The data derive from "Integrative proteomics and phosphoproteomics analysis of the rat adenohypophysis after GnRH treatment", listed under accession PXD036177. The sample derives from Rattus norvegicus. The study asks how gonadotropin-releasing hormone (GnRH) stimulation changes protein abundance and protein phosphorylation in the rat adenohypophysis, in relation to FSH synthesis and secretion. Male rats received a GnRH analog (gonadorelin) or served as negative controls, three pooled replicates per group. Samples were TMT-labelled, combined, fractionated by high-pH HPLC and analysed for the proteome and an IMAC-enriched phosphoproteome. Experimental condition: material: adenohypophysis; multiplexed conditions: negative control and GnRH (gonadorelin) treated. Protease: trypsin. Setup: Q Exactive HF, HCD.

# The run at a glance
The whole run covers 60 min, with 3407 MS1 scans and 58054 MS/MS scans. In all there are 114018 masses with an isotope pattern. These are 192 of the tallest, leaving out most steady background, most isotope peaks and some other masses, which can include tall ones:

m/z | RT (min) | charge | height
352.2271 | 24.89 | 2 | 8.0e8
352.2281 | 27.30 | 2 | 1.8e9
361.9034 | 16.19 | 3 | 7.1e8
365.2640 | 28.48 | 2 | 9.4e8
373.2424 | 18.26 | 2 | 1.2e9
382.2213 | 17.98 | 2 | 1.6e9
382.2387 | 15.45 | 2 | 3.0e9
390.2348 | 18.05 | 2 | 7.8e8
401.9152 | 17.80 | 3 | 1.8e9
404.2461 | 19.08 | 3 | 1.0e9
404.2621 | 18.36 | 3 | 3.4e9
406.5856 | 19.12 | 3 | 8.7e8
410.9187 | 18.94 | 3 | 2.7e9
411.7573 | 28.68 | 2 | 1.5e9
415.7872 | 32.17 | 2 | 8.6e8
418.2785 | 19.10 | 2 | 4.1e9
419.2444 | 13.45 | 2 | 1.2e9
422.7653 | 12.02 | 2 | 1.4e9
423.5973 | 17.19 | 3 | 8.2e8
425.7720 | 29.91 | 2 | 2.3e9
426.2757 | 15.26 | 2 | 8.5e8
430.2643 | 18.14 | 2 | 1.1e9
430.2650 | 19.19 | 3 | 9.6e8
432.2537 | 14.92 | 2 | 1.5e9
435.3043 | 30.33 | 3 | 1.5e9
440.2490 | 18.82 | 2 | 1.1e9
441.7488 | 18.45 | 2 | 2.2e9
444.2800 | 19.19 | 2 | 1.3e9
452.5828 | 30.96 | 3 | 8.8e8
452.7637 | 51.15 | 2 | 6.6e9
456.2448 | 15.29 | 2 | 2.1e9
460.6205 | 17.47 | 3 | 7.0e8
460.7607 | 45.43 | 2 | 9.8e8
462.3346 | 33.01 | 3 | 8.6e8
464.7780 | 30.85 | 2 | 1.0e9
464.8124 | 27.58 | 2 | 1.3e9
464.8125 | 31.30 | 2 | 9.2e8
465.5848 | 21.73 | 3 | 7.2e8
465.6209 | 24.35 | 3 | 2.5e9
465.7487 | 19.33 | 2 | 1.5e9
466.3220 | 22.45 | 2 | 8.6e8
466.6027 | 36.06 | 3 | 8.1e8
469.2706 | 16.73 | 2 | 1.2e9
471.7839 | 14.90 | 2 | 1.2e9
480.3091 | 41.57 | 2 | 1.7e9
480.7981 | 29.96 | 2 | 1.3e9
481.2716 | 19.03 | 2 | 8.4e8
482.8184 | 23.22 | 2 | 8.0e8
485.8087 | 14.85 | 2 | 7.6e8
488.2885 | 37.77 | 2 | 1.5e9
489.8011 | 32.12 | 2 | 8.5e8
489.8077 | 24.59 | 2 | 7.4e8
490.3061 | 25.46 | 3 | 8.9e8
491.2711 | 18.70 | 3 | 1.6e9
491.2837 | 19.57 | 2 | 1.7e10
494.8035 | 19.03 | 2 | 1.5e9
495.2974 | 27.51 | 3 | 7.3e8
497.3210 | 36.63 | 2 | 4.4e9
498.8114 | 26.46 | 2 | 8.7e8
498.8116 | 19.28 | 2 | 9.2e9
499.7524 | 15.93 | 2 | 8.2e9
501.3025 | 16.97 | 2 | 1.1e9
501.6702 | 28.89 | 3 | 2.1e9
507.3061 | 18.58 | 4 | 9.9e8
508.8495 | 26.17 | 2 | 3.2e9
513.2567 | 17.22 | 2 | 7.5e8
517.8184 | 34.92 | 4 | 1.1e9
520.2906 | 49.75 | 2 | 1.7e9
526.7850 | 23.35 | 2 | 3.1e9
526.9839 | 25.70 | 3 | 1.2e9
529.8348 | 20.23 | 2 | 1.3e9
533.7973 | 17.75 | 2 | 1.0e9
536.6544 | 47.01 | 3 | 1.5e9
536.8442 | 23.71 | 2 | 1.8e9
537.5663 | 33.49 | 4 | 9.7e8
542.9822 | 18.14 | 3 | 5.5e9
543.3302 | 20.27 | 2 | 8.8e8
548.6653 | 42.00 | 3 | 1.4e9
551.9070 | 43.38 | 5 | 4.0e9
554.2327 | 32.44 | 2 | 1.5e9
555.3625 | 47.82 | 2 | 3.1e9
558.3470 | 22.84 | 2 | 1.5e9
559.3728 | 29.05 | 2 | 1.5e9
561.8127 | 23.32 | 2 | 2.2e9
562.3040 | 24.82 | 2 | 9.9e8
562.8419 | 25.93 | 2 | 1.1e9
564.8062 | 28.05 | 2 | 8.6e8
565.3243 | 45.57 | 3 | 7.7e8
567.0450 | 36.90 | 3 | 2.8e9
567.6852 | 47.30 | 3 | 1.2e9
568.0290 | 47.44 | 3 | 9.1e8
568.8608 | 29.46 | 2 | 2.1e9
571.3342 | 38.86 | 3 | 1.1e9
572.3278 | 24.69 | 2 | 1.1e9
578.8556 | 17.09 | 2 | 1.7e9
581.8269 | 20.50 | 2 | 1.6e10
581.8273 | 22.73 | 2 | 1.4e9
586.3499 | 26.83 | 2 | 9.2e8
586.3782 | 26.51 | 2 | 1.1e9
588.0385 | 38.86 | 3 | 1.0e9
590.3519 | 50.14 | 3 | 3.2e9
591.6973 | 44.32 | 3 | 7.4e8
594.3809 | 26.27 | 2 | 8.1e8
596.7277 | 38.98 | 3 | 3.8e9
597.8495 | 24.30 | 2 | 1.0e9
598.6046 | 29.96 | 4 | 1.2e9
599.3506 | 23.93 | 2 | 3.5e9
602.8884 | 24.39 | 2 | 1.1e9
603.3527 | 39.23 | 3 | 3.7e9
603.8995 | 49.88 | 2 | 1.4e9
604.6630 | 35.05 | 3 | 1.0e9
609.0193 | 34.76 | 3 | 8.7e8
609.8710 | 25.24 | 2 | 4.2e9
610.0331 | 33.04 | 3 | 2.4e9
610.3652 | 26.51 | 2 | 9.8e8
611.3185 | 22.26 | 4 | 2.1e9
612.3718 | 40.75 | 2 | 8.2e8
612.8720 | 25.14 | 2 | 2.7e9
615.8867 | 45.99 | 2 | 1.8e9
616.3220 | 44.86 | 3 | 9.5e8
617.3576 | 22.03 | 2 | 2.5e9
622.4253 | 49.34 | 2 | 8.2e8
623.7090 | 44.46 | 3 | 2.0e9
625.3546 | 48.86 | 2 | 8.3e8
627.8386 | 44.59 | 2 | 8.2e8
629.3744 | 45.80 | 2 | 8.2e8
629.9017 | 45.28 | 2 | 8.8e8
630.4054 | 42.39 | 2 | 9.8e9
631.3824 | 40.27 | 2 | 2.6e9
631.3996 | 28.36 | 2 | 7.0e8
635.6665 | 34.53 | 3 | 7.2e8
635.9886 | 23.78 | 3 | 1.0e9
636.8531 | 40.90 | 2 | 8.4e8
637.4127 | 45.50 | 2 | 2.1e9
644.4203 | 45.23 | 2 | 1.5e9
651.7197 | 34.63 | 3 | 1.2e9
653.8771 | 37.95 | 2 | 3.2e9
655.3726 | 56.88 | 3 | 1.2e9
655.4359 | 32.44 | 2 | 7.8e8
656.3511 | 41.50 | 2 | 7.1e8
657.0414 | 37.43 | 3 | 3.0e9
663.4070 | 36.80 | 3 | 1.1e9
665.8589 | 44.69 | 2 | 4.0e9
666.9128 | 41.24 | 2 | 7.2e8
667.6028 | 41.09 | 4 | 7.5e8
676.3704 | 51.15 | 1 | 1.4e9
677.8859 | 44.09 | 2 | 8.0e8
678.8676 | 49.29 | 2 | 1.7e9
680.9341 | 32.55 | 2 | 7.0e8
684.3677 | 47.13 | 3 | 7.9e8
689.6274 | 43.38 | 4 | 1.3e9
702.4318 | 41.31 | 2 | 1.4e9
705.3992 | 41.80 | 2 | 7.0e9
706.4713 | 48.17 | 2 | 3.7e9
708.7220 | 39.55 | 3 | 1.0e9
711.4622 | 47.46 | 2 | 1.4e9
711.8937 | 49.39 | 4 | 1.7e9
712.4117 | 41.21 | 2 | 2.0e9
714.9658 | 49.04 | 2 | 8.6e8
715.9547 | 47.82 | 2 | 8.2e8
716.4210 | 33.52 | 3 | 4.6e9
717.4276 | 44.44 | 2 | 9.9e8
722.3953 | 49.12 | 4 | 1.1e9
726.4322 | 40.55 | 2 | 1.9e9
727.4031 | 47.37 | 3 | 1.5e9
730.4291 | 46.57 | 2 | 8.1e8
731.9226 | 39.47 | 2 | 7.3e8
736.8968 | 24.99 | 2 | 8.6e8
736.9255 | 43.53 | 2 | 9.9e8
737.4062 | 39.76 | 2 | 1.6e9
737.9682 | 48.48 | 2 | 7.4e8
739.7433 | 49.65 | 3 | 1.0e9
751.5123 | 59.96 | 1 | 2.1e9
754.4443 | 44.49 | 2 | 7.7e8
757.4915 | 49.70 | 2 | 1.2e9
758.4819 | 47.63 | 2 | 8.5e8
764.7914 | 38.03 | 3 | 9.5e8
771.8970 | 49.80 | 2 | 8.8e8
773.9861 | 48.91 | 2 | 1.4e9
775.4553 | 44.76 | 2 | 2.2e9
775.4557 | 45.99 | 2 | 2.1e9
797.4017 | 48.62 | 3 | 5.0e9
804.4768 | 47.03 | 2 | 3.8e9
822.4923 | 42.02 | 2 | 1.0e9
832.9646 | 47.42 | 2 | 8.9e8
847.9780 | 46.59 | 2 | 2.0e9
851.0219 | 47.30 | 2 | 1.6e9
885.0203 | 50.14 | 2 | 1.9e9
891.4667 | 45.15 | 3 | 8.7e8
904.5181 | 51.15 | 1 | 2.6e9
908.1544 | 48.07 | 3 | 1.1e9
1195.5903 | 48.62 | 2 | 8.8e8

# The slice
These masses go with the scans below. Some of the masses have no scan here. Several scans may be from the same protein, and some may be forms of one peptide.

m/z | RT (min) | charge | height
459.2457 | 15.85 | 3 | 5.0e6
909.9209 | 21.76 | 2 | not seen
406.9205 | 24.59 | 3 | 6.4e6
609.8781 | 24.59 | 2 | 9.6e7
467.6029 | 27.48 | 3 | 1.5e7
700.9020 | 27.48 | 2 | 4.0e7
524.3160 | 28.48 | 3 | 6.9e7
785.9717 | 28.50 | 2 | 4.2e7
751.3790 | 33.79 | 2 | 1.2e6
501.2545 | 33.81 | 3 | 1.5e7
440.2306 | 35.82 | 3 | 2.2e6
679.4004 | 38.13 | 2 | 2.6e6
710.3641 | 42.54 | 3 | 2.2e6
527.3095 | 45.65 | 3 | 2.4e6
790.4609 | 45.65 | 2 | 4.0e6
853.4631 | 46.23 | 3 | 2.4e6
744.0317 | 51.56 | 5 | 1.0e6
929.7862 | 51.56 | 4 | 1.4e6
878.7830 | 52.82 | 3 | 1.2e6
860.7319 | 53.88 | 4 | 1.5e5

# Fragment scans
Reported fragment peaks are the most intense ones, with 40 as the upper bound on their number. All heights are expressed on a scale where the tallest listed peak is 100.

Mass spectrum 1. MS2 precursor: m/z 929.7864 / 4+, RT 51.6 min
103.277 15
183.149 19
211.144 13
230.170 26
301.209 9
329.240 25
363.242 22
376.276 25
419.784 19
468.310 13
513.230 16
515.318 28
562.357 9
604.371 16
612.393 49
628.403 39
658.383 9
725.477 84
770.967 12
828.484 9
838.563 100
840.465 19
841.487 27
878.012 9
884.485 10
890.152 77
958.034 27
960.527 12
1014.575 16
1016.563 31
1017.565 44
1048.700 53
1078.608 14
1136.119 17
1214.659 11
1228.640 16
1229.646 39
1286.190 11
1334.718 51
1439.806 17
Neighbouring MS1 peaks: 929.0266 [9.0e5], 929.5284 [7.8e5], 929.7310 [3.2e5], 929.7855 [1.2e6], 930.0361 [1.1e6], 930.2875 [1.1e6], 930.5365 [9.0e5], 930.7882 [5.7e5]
Candidate: (+229.16)-APTIILPLPGSGVDQLC(+57.02)VDILHSEK(+229.16)PMK(+229.16)
Reliability: near certain, 99%
Close rivals: n/a
Source protein: Inter alpha-trypsin inhibitor, heavy chain 4 (Itih4, F7EYF5)
Marked peaks: y1+ +K(+229.16) (376.28) | y3+ +PM (604.37) | y9++ (770.97) | y10++ +D (828.48) | y11++ +V (878.01) | y12++ +C(+57.02) (958.03) | y13++ +L (1014.58) | y14++ +Q (1078.61) | y15++ +D (1136.12) | y19++ (1286.19) | y20++ +P (1334.72) | y20+++ (890.15) | b1+ +(+229.16)-A (301.21) | b4+ +PTI (612.39) | b5+ +I (725.48) | b6+ +L (838.56) | b8+ +PL (1048.70) | int. LP-CO (183.15) | int. LP (211.14) | int. PGSGVD (513.23) | intact tag (230.17)

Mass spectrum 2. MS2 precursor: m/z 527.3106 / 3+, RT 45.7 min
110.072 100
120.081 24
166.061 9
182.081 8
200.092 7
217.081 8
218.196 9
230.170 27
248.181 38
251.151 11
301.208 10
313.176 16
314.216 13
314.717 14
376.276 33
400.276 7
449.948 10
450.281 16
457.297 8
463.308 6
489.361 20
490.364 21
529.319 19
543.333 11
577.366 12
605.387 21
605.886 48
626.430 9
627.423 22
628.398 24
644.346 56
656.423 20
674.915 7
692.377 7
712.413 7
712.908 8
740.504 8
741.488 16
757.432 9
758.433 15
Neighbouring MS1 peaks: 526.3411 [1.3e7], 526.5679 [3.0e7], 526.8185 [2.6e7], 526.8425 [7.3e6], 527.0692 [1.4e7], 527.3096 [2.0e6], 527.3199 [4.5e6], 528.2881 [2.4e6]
Candidate: (+229.16)-AVEVLFDNSK(+229.16)
Reliability: near certain, 99%
Close rivals: n/a
Source protein: Ribosomal L1 domain-containing protein 1 (Rsl1d1, A0A0G2JY68)
Marked peaks: y1+ +K(+229.16) (376.28) | y2+ +S (463.31) | y4+ +DN (692.38) | b1+ +(+229.16)-A (301.21) | b2+ +V (400.28) | b3+ +E (529.32) | immonium F (120.08) | intact tag (230.17)

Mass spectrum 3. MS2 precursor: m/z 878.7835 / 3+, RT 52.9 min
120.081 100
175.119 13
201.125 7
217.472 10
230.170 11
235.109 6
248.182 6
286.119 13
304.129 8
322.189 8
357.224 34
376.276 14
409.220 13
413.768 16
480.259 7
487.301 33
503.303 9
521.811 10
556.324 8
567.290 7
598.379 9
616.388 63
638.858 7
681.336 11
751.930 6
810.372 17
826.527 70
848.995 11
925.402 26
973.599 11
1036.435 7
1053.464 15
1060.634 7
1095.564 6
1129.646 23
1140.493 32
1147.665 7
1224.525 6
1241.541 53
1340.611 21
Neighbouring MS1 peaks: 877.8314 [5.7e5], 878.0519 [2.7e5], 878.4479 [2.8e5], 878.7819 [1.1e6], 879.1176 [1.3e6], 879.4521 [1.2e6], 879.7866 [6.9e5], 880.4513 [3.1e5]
Candidate: (+229.16)-SVSLPIFSSFVTSQDENSASFR
Reliability: near certain, 99%
Close rivals: n/a
Source protein: Ribosomal L1 domain-containing protein 1 (Rsl1d1, A0A0G2JY68)
Marked peaks: y1+ +R (175.12) | y2+ +F (322.19) | y3+ +S (409.22) | y4+ +A (480.26) | y5+ +S (567.29) | y6+ +N (681.34) | y7+ +E (810.37) | y8+ +D (925.40) | y9+ +Q (1053.46) | y10+ +S (1140.49) | y11+ +T (1241.54) | y12+ +V (1340.61) | b3+ +(+229.16)-SVS (503.30) | b4+ +L (616.39) | b6+ +PI (826.53) | b7+ +F (973.60) | b8+ +S (1060.63) | b9+ +S (1147.67) | y9-NH3+ (1036.44) | y11-NH3+ (1224.53) | b4-H2O+ (598.38) | b9-H2O+ (1129.65) | int. SL (201.13) | int. FS (235.11) | immonium F (120.08) | intact tag (230.17)

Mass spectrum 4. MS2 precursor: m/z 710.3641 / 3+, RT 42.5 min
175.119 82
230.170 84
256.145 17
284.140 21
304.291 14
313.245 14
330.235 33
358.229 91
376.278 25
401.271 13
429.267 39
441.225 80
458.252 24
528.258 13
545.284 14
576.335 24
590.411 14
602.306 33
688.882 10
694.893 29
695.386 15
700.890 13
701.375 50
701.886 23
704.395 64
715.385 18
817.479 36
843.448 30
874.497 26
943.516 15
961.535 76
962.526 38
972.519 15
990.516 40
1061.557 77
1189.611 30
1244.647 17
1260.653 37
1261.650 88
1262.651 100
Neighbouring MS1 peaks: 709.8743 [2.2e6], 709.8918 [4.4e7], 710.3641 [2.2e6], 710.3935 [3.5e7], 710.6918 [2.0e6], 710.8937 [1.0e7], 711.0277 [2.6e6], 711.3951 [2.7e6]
Candidate: no reliable match
A peptide near this m/z would explain some peaks: (+229.16)-QAFQIGSPWR, 2+, precursor 709.89. Ions: y1+ (175.12) | b2+ (429.27) | y3+ (458.25) | y4+ (545.28) | b3+ (576.34) | y5+ (602.31) | b4+ (704.40) | y6+ (715.39) | b5+ (817.48) | y7+ (843.45) | b6+ (874.50) | b7+ (961.54) | y8+ (990.52) | y9+ (1061.56)

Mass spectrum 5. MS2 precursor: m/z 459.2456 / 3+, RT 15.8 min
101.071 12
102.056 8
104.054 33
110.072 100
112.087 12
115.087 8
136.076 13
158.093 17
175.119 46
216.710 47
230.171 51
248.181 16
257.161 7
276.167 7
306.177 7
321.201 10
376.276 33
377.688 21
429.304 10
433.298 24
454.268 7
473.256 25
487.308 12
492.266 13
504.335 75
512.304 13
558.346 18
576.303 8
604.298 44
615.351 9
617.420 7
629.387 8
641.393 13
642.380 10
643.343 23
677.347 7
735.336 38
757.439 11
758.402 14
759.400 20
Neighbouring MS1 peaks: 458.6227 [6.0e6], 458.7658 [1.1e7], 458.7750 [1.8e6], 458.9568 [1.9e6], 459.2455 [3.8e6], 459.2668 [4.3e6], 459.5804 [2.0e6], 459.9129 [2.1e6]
Candidate: (+229.16)-ENMMHQK(+229.16)
Reliability: near certain, 99%
Close rivals: n/a
Source protein: NADH-ubiquinone oxidoreductase chain 4 (Mt-nd4, P05508)
Marked peaks: y1+ +K(+229.16) (376.28) | y2+ +Q (504.34) | y3+ +H (641.39) | y3++ (321.20) | b2+ +(+229.16)-EN (473.26) | b3+ +M (604.30) | b4+ +M (735.34) | y2-NH3+ (487.31) | a3+ (576.30) | immonium Q (101.07) | immonium E (102.06) | immonium M (104.05) | immonium H (110.07) | intact tag (230.17)

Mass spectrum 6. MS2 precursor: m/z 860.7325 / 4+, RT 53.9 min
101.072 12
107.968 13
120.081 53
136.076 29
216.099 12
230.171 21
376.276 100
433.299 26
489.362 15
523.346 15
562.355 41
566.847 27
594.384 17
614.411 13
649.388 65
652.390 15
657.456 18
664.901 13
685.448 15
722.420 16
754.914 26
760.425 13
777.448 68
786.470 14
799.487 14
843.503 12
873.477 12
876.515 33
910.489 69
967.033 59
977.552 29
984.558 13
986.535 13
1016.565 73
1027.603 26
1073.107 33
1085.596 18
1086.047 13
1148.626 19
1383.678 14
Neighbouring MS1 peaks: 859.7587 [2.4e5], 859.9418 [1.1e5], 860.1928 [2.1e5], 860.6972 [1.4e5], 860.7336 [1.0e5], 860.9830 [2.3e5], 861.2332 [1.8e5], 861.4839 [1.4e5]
Candidate: (+229.16)-ILGDM(+15.99)K(+229.16)PVDNFDLVLFGSQVQSWK(+229.16)
Reliability: near certain, 99%
Close rivals: n/a
Source protein: Inter-alpha-trypsin inhibitor heavy chain H1 (Itih1, B2RYM3)
Marked peaks: y1+ +K(+229.16) (376.28) | y2+ +W (562.36) | y3+ +S (649.39) | y4+ +Q (777.45) | y5+ +V (876.52) | y8+ +GSQ (1148.63) | b6++ (566.85) | b8++ +PV (664.90) | b9++ +D (722.42) | b12++ +NFD (910.49) | b13++ +L (967.03) | b14++ +V (1016.57) | b15++ +L (1073.11) | y4-NH3+ (760.43) | int. SQ (216.10) | immonium Q (101.07) | immonium F (120.08) | intact tag (230.17)

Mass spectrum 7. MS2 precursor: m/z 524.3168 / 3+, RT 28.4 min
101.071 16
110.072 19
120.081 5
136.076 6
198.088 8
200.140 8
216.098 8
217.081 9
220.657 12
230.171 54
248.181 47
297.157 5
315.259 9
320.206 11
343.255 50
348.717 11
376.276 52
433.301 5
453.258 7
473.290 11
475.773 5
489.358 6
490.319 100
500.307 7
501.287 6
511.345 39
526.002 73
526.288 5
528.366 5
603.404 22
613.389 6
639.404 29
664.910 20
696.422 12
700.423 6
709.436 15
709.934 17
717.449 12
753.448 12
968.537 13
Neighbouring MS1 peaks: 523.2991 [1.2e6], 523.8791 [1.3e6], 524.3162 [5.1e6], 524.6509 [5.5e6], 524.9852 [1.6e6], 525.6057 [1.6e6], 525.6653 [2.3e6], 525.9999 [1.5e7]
Candidate: (+229.16)-IPAQGGTNINK(+229.16)
Reliability: near certain, 99%
Close rivals: n/a
Source protein: Inter alpha-trypsin inhibitor, heavy chain 4 (Itih4, F7EYF5)
Marked peaks: y1+ +K(+229.16) (376.28) | y2+ +N (490.32) | y3+ +I (603.40) | y4+ +N (717.45) | b1+ +(+229.16)-I (343.26) | b3+ +PA (511.35) | b4+ +Q (639.40) | b5+ +G (696.42) | b6+ +G (753.45) | b8+ +TN (968.54) | y2-NH3+ (473.29) | y4-NH3+ (700.42) | a1+ (315.26) | int. TN-H2O (198.09) | int. TN (216.10) | int. PAQ (297.16) | immonium Q (101.07) | intact tag (230.17)

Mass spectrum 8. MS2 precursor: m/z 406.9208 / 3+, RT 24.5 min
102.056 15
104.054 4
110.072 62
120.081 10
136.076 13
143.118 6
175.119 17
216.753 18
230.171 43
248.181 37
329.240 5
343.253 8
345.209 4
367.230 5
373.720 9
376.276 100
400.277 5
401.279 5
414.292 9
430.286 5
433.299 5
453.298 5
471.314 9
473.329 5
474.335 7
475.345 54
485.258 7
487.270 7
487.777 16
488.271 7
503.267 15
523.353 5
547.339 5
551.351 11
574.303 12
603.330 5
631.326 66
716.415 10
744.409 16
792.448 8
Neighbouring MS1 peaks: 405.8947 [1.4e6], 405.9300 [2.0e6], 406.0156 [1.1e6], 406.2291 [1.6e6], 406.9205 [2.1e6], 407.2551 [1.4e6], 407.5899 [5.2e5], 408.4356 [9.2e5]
Candidate: (+229.16)-GESAGLVK(+229.16)
Reliability: near certain, 99%
Close rivals: n/a
Source protein: Inter alpha-trypsin inhibitor, heavy chain 4 (Itih4, F7EYF5)
Marked peaks: y1+ +K(+229.16) (376.28) | y2+ +V (475.35) | b3+ +(+229.16)-GES (503.27) | b4+ +A (574.30) | b5+ +G (631.33) | b6+ +L (744.41) | b3-H2O+ (485.26) | a5+ (603.33) | a6+ (716.42) | immonium E (102.06) | intact tag (230.17)

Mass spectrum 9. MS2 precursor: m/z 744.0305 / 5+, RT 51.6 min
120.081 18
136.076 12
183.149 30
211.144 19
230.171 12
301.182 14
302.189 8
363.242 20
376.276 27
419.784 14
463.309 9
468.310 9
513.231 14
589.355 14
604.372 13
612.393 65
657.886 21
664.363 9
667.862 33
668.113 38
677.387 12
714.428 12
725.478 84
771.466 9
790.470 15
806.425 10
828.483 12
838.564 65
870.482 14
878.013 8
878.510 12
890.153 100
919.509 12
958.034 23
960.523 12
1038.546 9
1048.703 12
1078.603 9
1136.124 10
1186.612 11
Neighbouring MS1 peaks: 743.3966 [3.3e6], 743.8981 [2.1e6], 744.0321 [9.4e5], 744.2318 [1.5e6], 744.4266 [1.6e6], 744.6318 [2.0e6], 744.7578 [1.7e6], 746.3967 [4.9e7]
The same neutral mass as scan 1, at another charge and at about the same time. Shared peaks include scan 1's y1+, y3+, y10++, y11++, y12++, y14++, y15++ and y20+++.
Candidate: (+229.16)-APTIILPLPGSGVDQLC(+57.02)VDILHSEK(+229.16)PMK(+229.16)
Reliability: near certain, 99%
Close rivals: n/a
Source protein: Inter alpha-trypsin inhibitor, heavy chain 4 (Itih4, F7EYF5)
Marked peaks: y1+ +K(+229.16) (376.28) | y3+ +PM (604.37) | y6++ +SEK(+229.16) (589.36) | y7++ +H (657.89) | y8++ +L (714.43) | y10++ +DI (828.48) | y11++ +V (878.01) | y12++ +C(+57.02) (958.03) | y14++ +QL (1078.60) | y15++ +D (1136.12) | y20+++ (890.15) | b4+ (612.39) | b5+ +I (725.48) | b6+ +L (838.56) | b8+ +PL (1048.70) | int. LP-CO (183.15) | int. LP (211.14) | int. PGSGVD (513.23) | intact tag (230.17) | y11++ iso1 (878.51)

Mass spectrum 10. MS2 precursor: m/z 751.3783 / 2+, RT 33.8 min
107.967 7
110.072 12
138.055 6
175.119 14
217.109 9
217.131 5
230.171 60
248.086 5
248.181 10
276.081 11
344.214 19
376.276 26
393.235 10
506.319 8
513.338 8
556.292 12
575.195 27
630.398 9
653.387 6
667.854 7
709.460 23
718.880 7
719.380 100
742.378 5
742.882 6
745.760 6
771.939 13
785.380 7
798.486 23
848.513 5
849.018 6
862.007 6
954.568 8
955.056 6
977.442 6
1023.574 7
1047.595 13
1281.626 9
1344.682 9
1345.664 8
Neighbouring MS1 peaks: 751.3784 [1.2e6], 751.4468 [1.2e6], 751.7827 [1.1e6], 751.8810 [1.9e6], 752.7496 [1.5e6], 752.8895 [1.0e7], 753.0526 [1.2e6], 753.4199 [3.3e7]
Candidate: (+229.16)-YIFHNFM(+15.99)ER
Reliability: very likely, 90%
Close rivals: n/a
Source protein: Inter alpha-trypsin inhibitor, heavy chain 4 (Itih4, F7EYF5)
Marked peaks: y1+ +R (175.12) | b1+ +(+229.16)-Y (393.24) | b2+ +I (506.32) | b3+ +F (653.39) | parent-CH4SO++ (719.38) | parent-H2O++ (742.38) | immonium H (110.07) | intact tag (230.17) | parent-H2O++ iso1 (742.88)

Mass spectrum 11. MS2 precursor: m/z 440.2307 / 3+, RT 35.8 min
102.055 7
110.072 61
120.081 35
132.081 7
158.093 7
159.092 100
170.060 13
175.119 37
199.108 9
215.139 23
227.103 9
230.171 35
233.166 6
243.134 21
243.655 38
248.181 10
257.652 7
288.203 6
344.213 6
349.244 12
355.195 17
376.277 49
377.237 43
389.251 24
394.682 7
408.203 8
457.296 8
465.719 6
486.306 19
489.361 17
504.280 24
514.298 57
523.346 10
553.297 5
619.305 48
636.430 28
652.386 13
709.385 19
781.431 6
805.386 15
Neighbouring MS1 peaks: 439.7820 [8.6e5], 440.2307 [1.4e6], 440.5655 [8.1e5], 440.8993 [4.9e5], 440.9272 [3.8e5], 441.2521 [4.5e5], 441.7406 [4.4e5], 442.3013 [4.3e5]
Candidate: (+229.16)-FHWDDTIR
Reliability: near certain, 99%
Close rivals: n/a
Source protein: Ubinuclein-2 (Ubn2, D4A666)
Marked peaks: y1+ +R (175.12) | y2+ +I (288.20) | y3+ +T (389.25) | y4+ +D (504.28) | y5+ +D (619.31) | y6+ +W (805.39) | b1+ +(+229.16)-F (377.24) | b2+ +H (514.30) | b2++ (257.65) | b4++ +WD (408.20) | b5++ +D (465.72) | y1-NH3+ (158.09) | y6-NH3++ (394.68) | a1+ (349.24) | a2+ (486.31) | int. TI (215.14) | immonium H (110.07) | immonium F (120.08) | immonium W (159.09) | intact tag (230.17)

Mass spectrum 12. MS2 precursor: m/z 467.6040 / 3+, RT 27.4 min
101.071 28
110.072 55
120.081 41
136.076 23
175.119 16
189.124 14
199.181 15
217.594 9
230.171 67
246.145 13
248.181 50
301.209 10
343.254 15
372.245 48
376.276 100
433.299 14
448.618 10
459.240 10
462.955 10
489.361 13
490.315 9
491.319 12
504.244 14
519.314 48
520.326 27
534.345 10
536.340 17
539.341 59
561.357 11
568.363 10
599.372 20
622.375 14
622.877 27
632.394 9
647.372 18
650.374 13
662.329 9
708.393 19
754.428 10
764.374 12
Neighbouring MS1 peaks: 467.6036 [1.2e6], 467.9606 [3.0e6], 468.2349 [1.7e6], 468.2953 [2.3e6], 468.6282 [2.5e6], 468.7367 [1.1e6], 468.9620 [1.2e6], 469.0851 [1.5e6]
Candidate: (+229.16)-AAFQSQYK(+229.16)
Reliability: near certain, 99%
Close rivals: n/a
Source protein: ATP-dependent RNA helicase DDX42 (Ddx42, A0A8I5ZLP6)
Marked peaks: y1+ +K(+229.16) (376.28) | y2+ +Y (539.34) | y4+ +SQ (754.43) | b1+ +(+229.16)-A (301.21) | b2+ +A (372.25) | b3+ +F (519.31) | b4+ +Q (647.37) | y3-NH3+ (650.37) | a3+ (491.32) | immonium Q (101.07) | immonium F (120.08) | immonium Y (136.08) | intact tag (230.17)

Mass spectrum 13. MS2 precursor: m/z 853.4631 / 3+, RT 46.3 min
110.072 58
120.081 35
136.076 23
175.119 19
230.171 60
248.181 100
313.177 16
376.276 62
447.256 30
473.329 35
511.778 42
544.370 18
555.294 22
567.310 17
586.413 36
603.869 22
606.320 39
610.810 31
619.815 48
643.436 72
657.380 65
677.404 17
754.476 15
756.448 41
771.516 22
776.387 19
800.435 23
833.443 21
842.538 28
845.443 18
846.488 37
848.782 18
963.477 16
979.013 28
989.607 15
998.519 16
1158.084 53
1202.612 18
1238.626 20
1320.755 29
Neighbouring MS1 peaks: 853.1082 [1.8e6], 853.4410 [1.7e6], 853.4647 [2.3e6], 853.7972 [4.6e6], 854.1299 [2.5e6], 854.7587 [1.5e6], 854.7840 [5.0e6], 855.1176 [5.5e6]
Candidate: (+229.16)-GAALDVHESEPFSFAQGPLK(+229.16)
Reliability: near certain, 99%
Close rivals: n/a
Source protein: C-terminal-binding protein 2 (Ctbp2, Q9EQH5)
Marked peaks: y1+ +K(+229.16) (376.28) | y3+ +PL (586.41) | y4+ +G (643.44) | y6+ +AQ (842.54) | y7+ +F (989.61) | y10+ +PFS (1320.76) | y13++ +ESE (833.44) | b5+ (657.38) | b6+ +V (756.45) | b7++ +H (447.26) | b8++ +E (511.78) | b9++ +S (555.29) | b10+ +E (1238.63) | b10++ (619.82) | y5-NH3+ (754.48) | b10-H2O++ (610.81) | b13-H2O++ (776.39) | immonium H (110.07) | immonium F (120.08) | intact tag (230.17)

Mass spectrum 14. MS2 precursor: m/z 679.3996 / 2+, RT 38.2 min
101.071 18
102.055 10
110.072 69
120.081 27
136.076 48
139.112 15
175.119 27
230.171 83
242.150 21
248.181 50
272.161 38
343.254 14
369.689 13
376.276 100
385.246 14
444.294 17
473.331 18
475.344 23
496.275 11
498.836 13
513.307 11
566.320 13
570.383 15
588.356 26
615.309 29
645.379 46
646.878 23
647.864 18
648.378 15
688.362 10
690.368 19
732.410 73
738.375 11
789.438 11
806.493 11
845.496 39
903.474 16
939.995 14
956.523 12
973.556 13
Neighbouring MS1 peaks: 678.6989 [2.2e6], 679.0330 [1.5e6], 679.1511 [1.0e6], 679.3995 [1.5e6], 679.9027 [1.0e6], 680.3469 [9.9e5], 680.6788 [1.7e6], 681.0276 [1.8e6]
Candidate: TGLLQLSGPDK(+229.16)
Reliability: near certain, 99%
Close rivals: n/a
Source protein: Inter alpha-trypsin inhibitor, heavy chain 4 (Itih4, F7EYF5)
Marked peaks: y1+ +K(+229.16) (376.28) | y3+ +PD (588.36) | y4+ +G (645.38) | y5+ +S (732.41) | y6+ +L (845.50) | y7+ +Q (973.56) | b3+ +TGL (272.16) | b4+ +L (385.25) | b5+ +Q (513.31) | y7-NH3+ (956.52) | b5-NH3+ (496.28) | immonium Q (101.07) | intact tag (230.17)

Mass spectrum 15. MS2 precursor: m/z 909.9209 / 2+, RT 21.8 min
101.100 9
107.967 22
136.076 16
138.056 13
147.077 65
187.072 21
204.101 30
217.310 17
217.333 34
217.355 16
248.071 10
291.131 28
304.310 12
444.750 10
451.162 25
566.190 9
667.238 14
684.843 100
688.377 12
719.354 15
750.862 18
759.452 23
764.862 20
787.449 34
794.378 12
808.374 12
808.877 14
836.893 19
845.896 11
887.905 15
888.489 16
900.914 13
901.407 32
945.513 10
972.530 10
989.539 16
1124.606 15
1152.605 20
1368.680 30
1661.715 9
Candidate: (+229.16)-RGNMVTTYTDC(+57.02)SGQ
Reliability: near certain, 99%
Close rivals: n/a
Source protein: DnaJ homolog subfamily B member 9 (Dnajb9, P97554)
Marked peaks: y1+ +Q (147.08) | y2+ +G (204.10) | y3+ +S (291.13) | y4+ +C(+57.02) (451.16) | y5+ +D (566.19) | y6+ +T (667.24) | b4+ (688.38) | b5+ +V (787.45) | b6+ +T (888.49) | b7+ +T (989.54) | b8+ +Y (1152.61) | b10+ +TD (1368.68) | b10++ (684.84) | b11++ +C(+57.02) (764.86) | b12++ +S (808.37) | b13++ +G (836.89) | y2-NH3+ (187.07) | a5+ (759.45) | a8+ (1124.61) | parent-H2O++ (900.91) | parent-NH3++ (901.41) | int. C(+57.02)S (248.07) | immonium Y (136.08) | b12++ iso1 (808.88)

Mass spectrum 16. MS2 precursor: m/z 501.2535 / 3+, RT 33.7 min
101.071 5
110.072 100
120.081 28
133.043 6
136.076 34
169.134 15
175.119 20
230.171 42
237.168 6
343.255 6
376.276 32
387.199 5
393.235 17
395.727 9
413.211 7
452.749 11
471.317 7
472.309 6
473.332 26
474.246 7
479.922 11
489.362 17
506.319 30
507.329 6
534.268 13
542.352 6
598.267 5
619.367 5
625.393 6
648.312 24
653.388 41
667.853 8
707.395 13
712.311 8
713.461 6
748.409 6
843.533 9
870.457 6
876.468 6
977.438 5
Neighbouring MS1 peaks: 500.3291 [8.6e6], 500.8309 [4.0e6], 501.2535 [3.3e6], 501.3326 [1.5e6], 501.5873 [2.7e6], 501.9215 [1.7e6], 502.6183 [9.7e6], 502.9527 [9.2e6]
The same neutral mass as scan 10, in a different charge state and at about the same time. Shared peaks include that scan's b1+, b2+, b3+ and y1+.
Candidate: (+229.16)-YIFHNFM(+15.99)ER
Reliability: near certain, 99%
Close rivals: n/a
Source protein: Inter alpha-trypsin inhibitor, heavy chain 4 (Itih4, F7EYF5)
Marked peaks: y1+ +R (175.12) | y4+ +FM(+15.99)E (598.27) | y5+ +N (712.31) | b1+ +(+229.16)-Y (393.24) | b2+ +I (506.32) | b3+ +F (653.39) | b4++ +H (395.73) | b5++ +N (452.75) | y3-CH4SO+ (387.20) | y4-CH4SO+ (534.27) | y5-CH4SO+ (648.31) | a3+ (625.39) | parent-CH4SO+++ (479.92) | immonium H (110.07) | immonium F (120.08) | immonium Y (136.08) | intact tag (230.17)

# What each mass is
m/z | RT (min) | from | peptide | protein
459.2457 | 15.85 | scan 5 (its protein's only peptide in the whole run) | (+229.16)-ENMMHQK(+229.16) | Mt-nd4 (rests on one peptide)
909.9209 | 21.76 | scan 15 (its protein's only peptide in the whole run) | (+229.16)-RGNMVTTYTDC(+57.02)SGQ | Dnajb9 (rests on one peptide)
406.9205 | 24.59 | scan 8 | (+229.16)-GESAGLVK(+229.16) | Itih4
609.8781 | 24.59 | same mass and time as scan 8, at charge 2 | (+229.16)-GESAGLVK(+229.16) | Itih4
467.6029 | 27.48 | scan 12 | (+229.16)-AAFQSQYK(+229.16) | Ddx42
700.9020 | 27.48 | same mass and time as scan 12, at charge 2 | (+229.16)-AAFQSQYK(+229.16) | Ddx42
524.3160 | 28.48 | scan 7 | (+229.16)-IPAQGGTNINK(+229.16) | Itih4
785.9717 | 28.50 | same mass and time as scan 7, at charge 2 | (+229.16)-IPAQGGTNINK(+229.16) | Itih4
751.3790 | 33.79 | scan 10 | (+229.16)-YIFHNFM(+15.99)ER | Itih4
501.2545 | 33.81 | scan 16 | (+229.16)-YIFHNFM(+15.99)ER | Itih4
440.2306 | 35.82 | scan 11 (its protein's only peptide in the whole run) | (+229.16)-FHWDDTIR | Ubn2 (rests on one peptide)
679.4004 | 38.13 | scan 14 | TGLLQLSGPDK(+229.16) | Itih4
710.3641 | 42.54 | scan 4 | unknown | -
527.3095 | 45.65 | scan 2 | (+229.16)-AVEVLFDNSK(+229.16) | Rsl1d1
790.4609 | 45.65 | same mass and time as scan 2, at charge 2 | (+229.16)-AVEVLFDNSK(+229.16) | Rsl1d1
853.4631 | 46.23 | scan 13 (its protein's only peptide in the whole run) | (+229.16)-GAALDVHESEPFSFAQGPLK(+229.16) | Ctbp2 (rests on one peptide)
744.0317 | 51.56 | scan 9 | (+229.16)-APTIILPLPGSGVDQLC(+57.02)VDILHSEK(+229.16)PMK(+229.16) | Itih4
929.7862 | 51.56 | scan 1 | (+229.16)-APTIILPLPGSGVDQLC(+57.02)VDILHSEK(+229.16)PMK(+229.16) | Itih4
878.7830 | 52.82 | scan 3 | (+229.16)-SVSLPIFSSFVTSQDENSASFR | Rsl1d1
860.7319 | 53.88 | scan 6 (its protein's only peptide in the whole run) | (+229.16)-ILGDM(+15.99)K(+229.16)PVDNFDLVLFGSQVQSWK(+229.16) | Itih1 (rests on one peptide)

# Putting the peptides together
- Scans 1, 7, 8, 9, 10, 14 and 16: 5 peptides of Inter alpha-trypsin inhibitor, heavy chain 4 (Itih4, F7EYF5). These scans cover residues 112-119, 344-354, 538-546, 741-768 and 841-851 of its 933 residues.
- Scans 2 and 3: 2 peptides of Ribosomal L1 domain-containing protein 1 (Rsl1d1, A0A0G2JY68). These scans cover residues 44-53 and 261-282 of its 458 residues.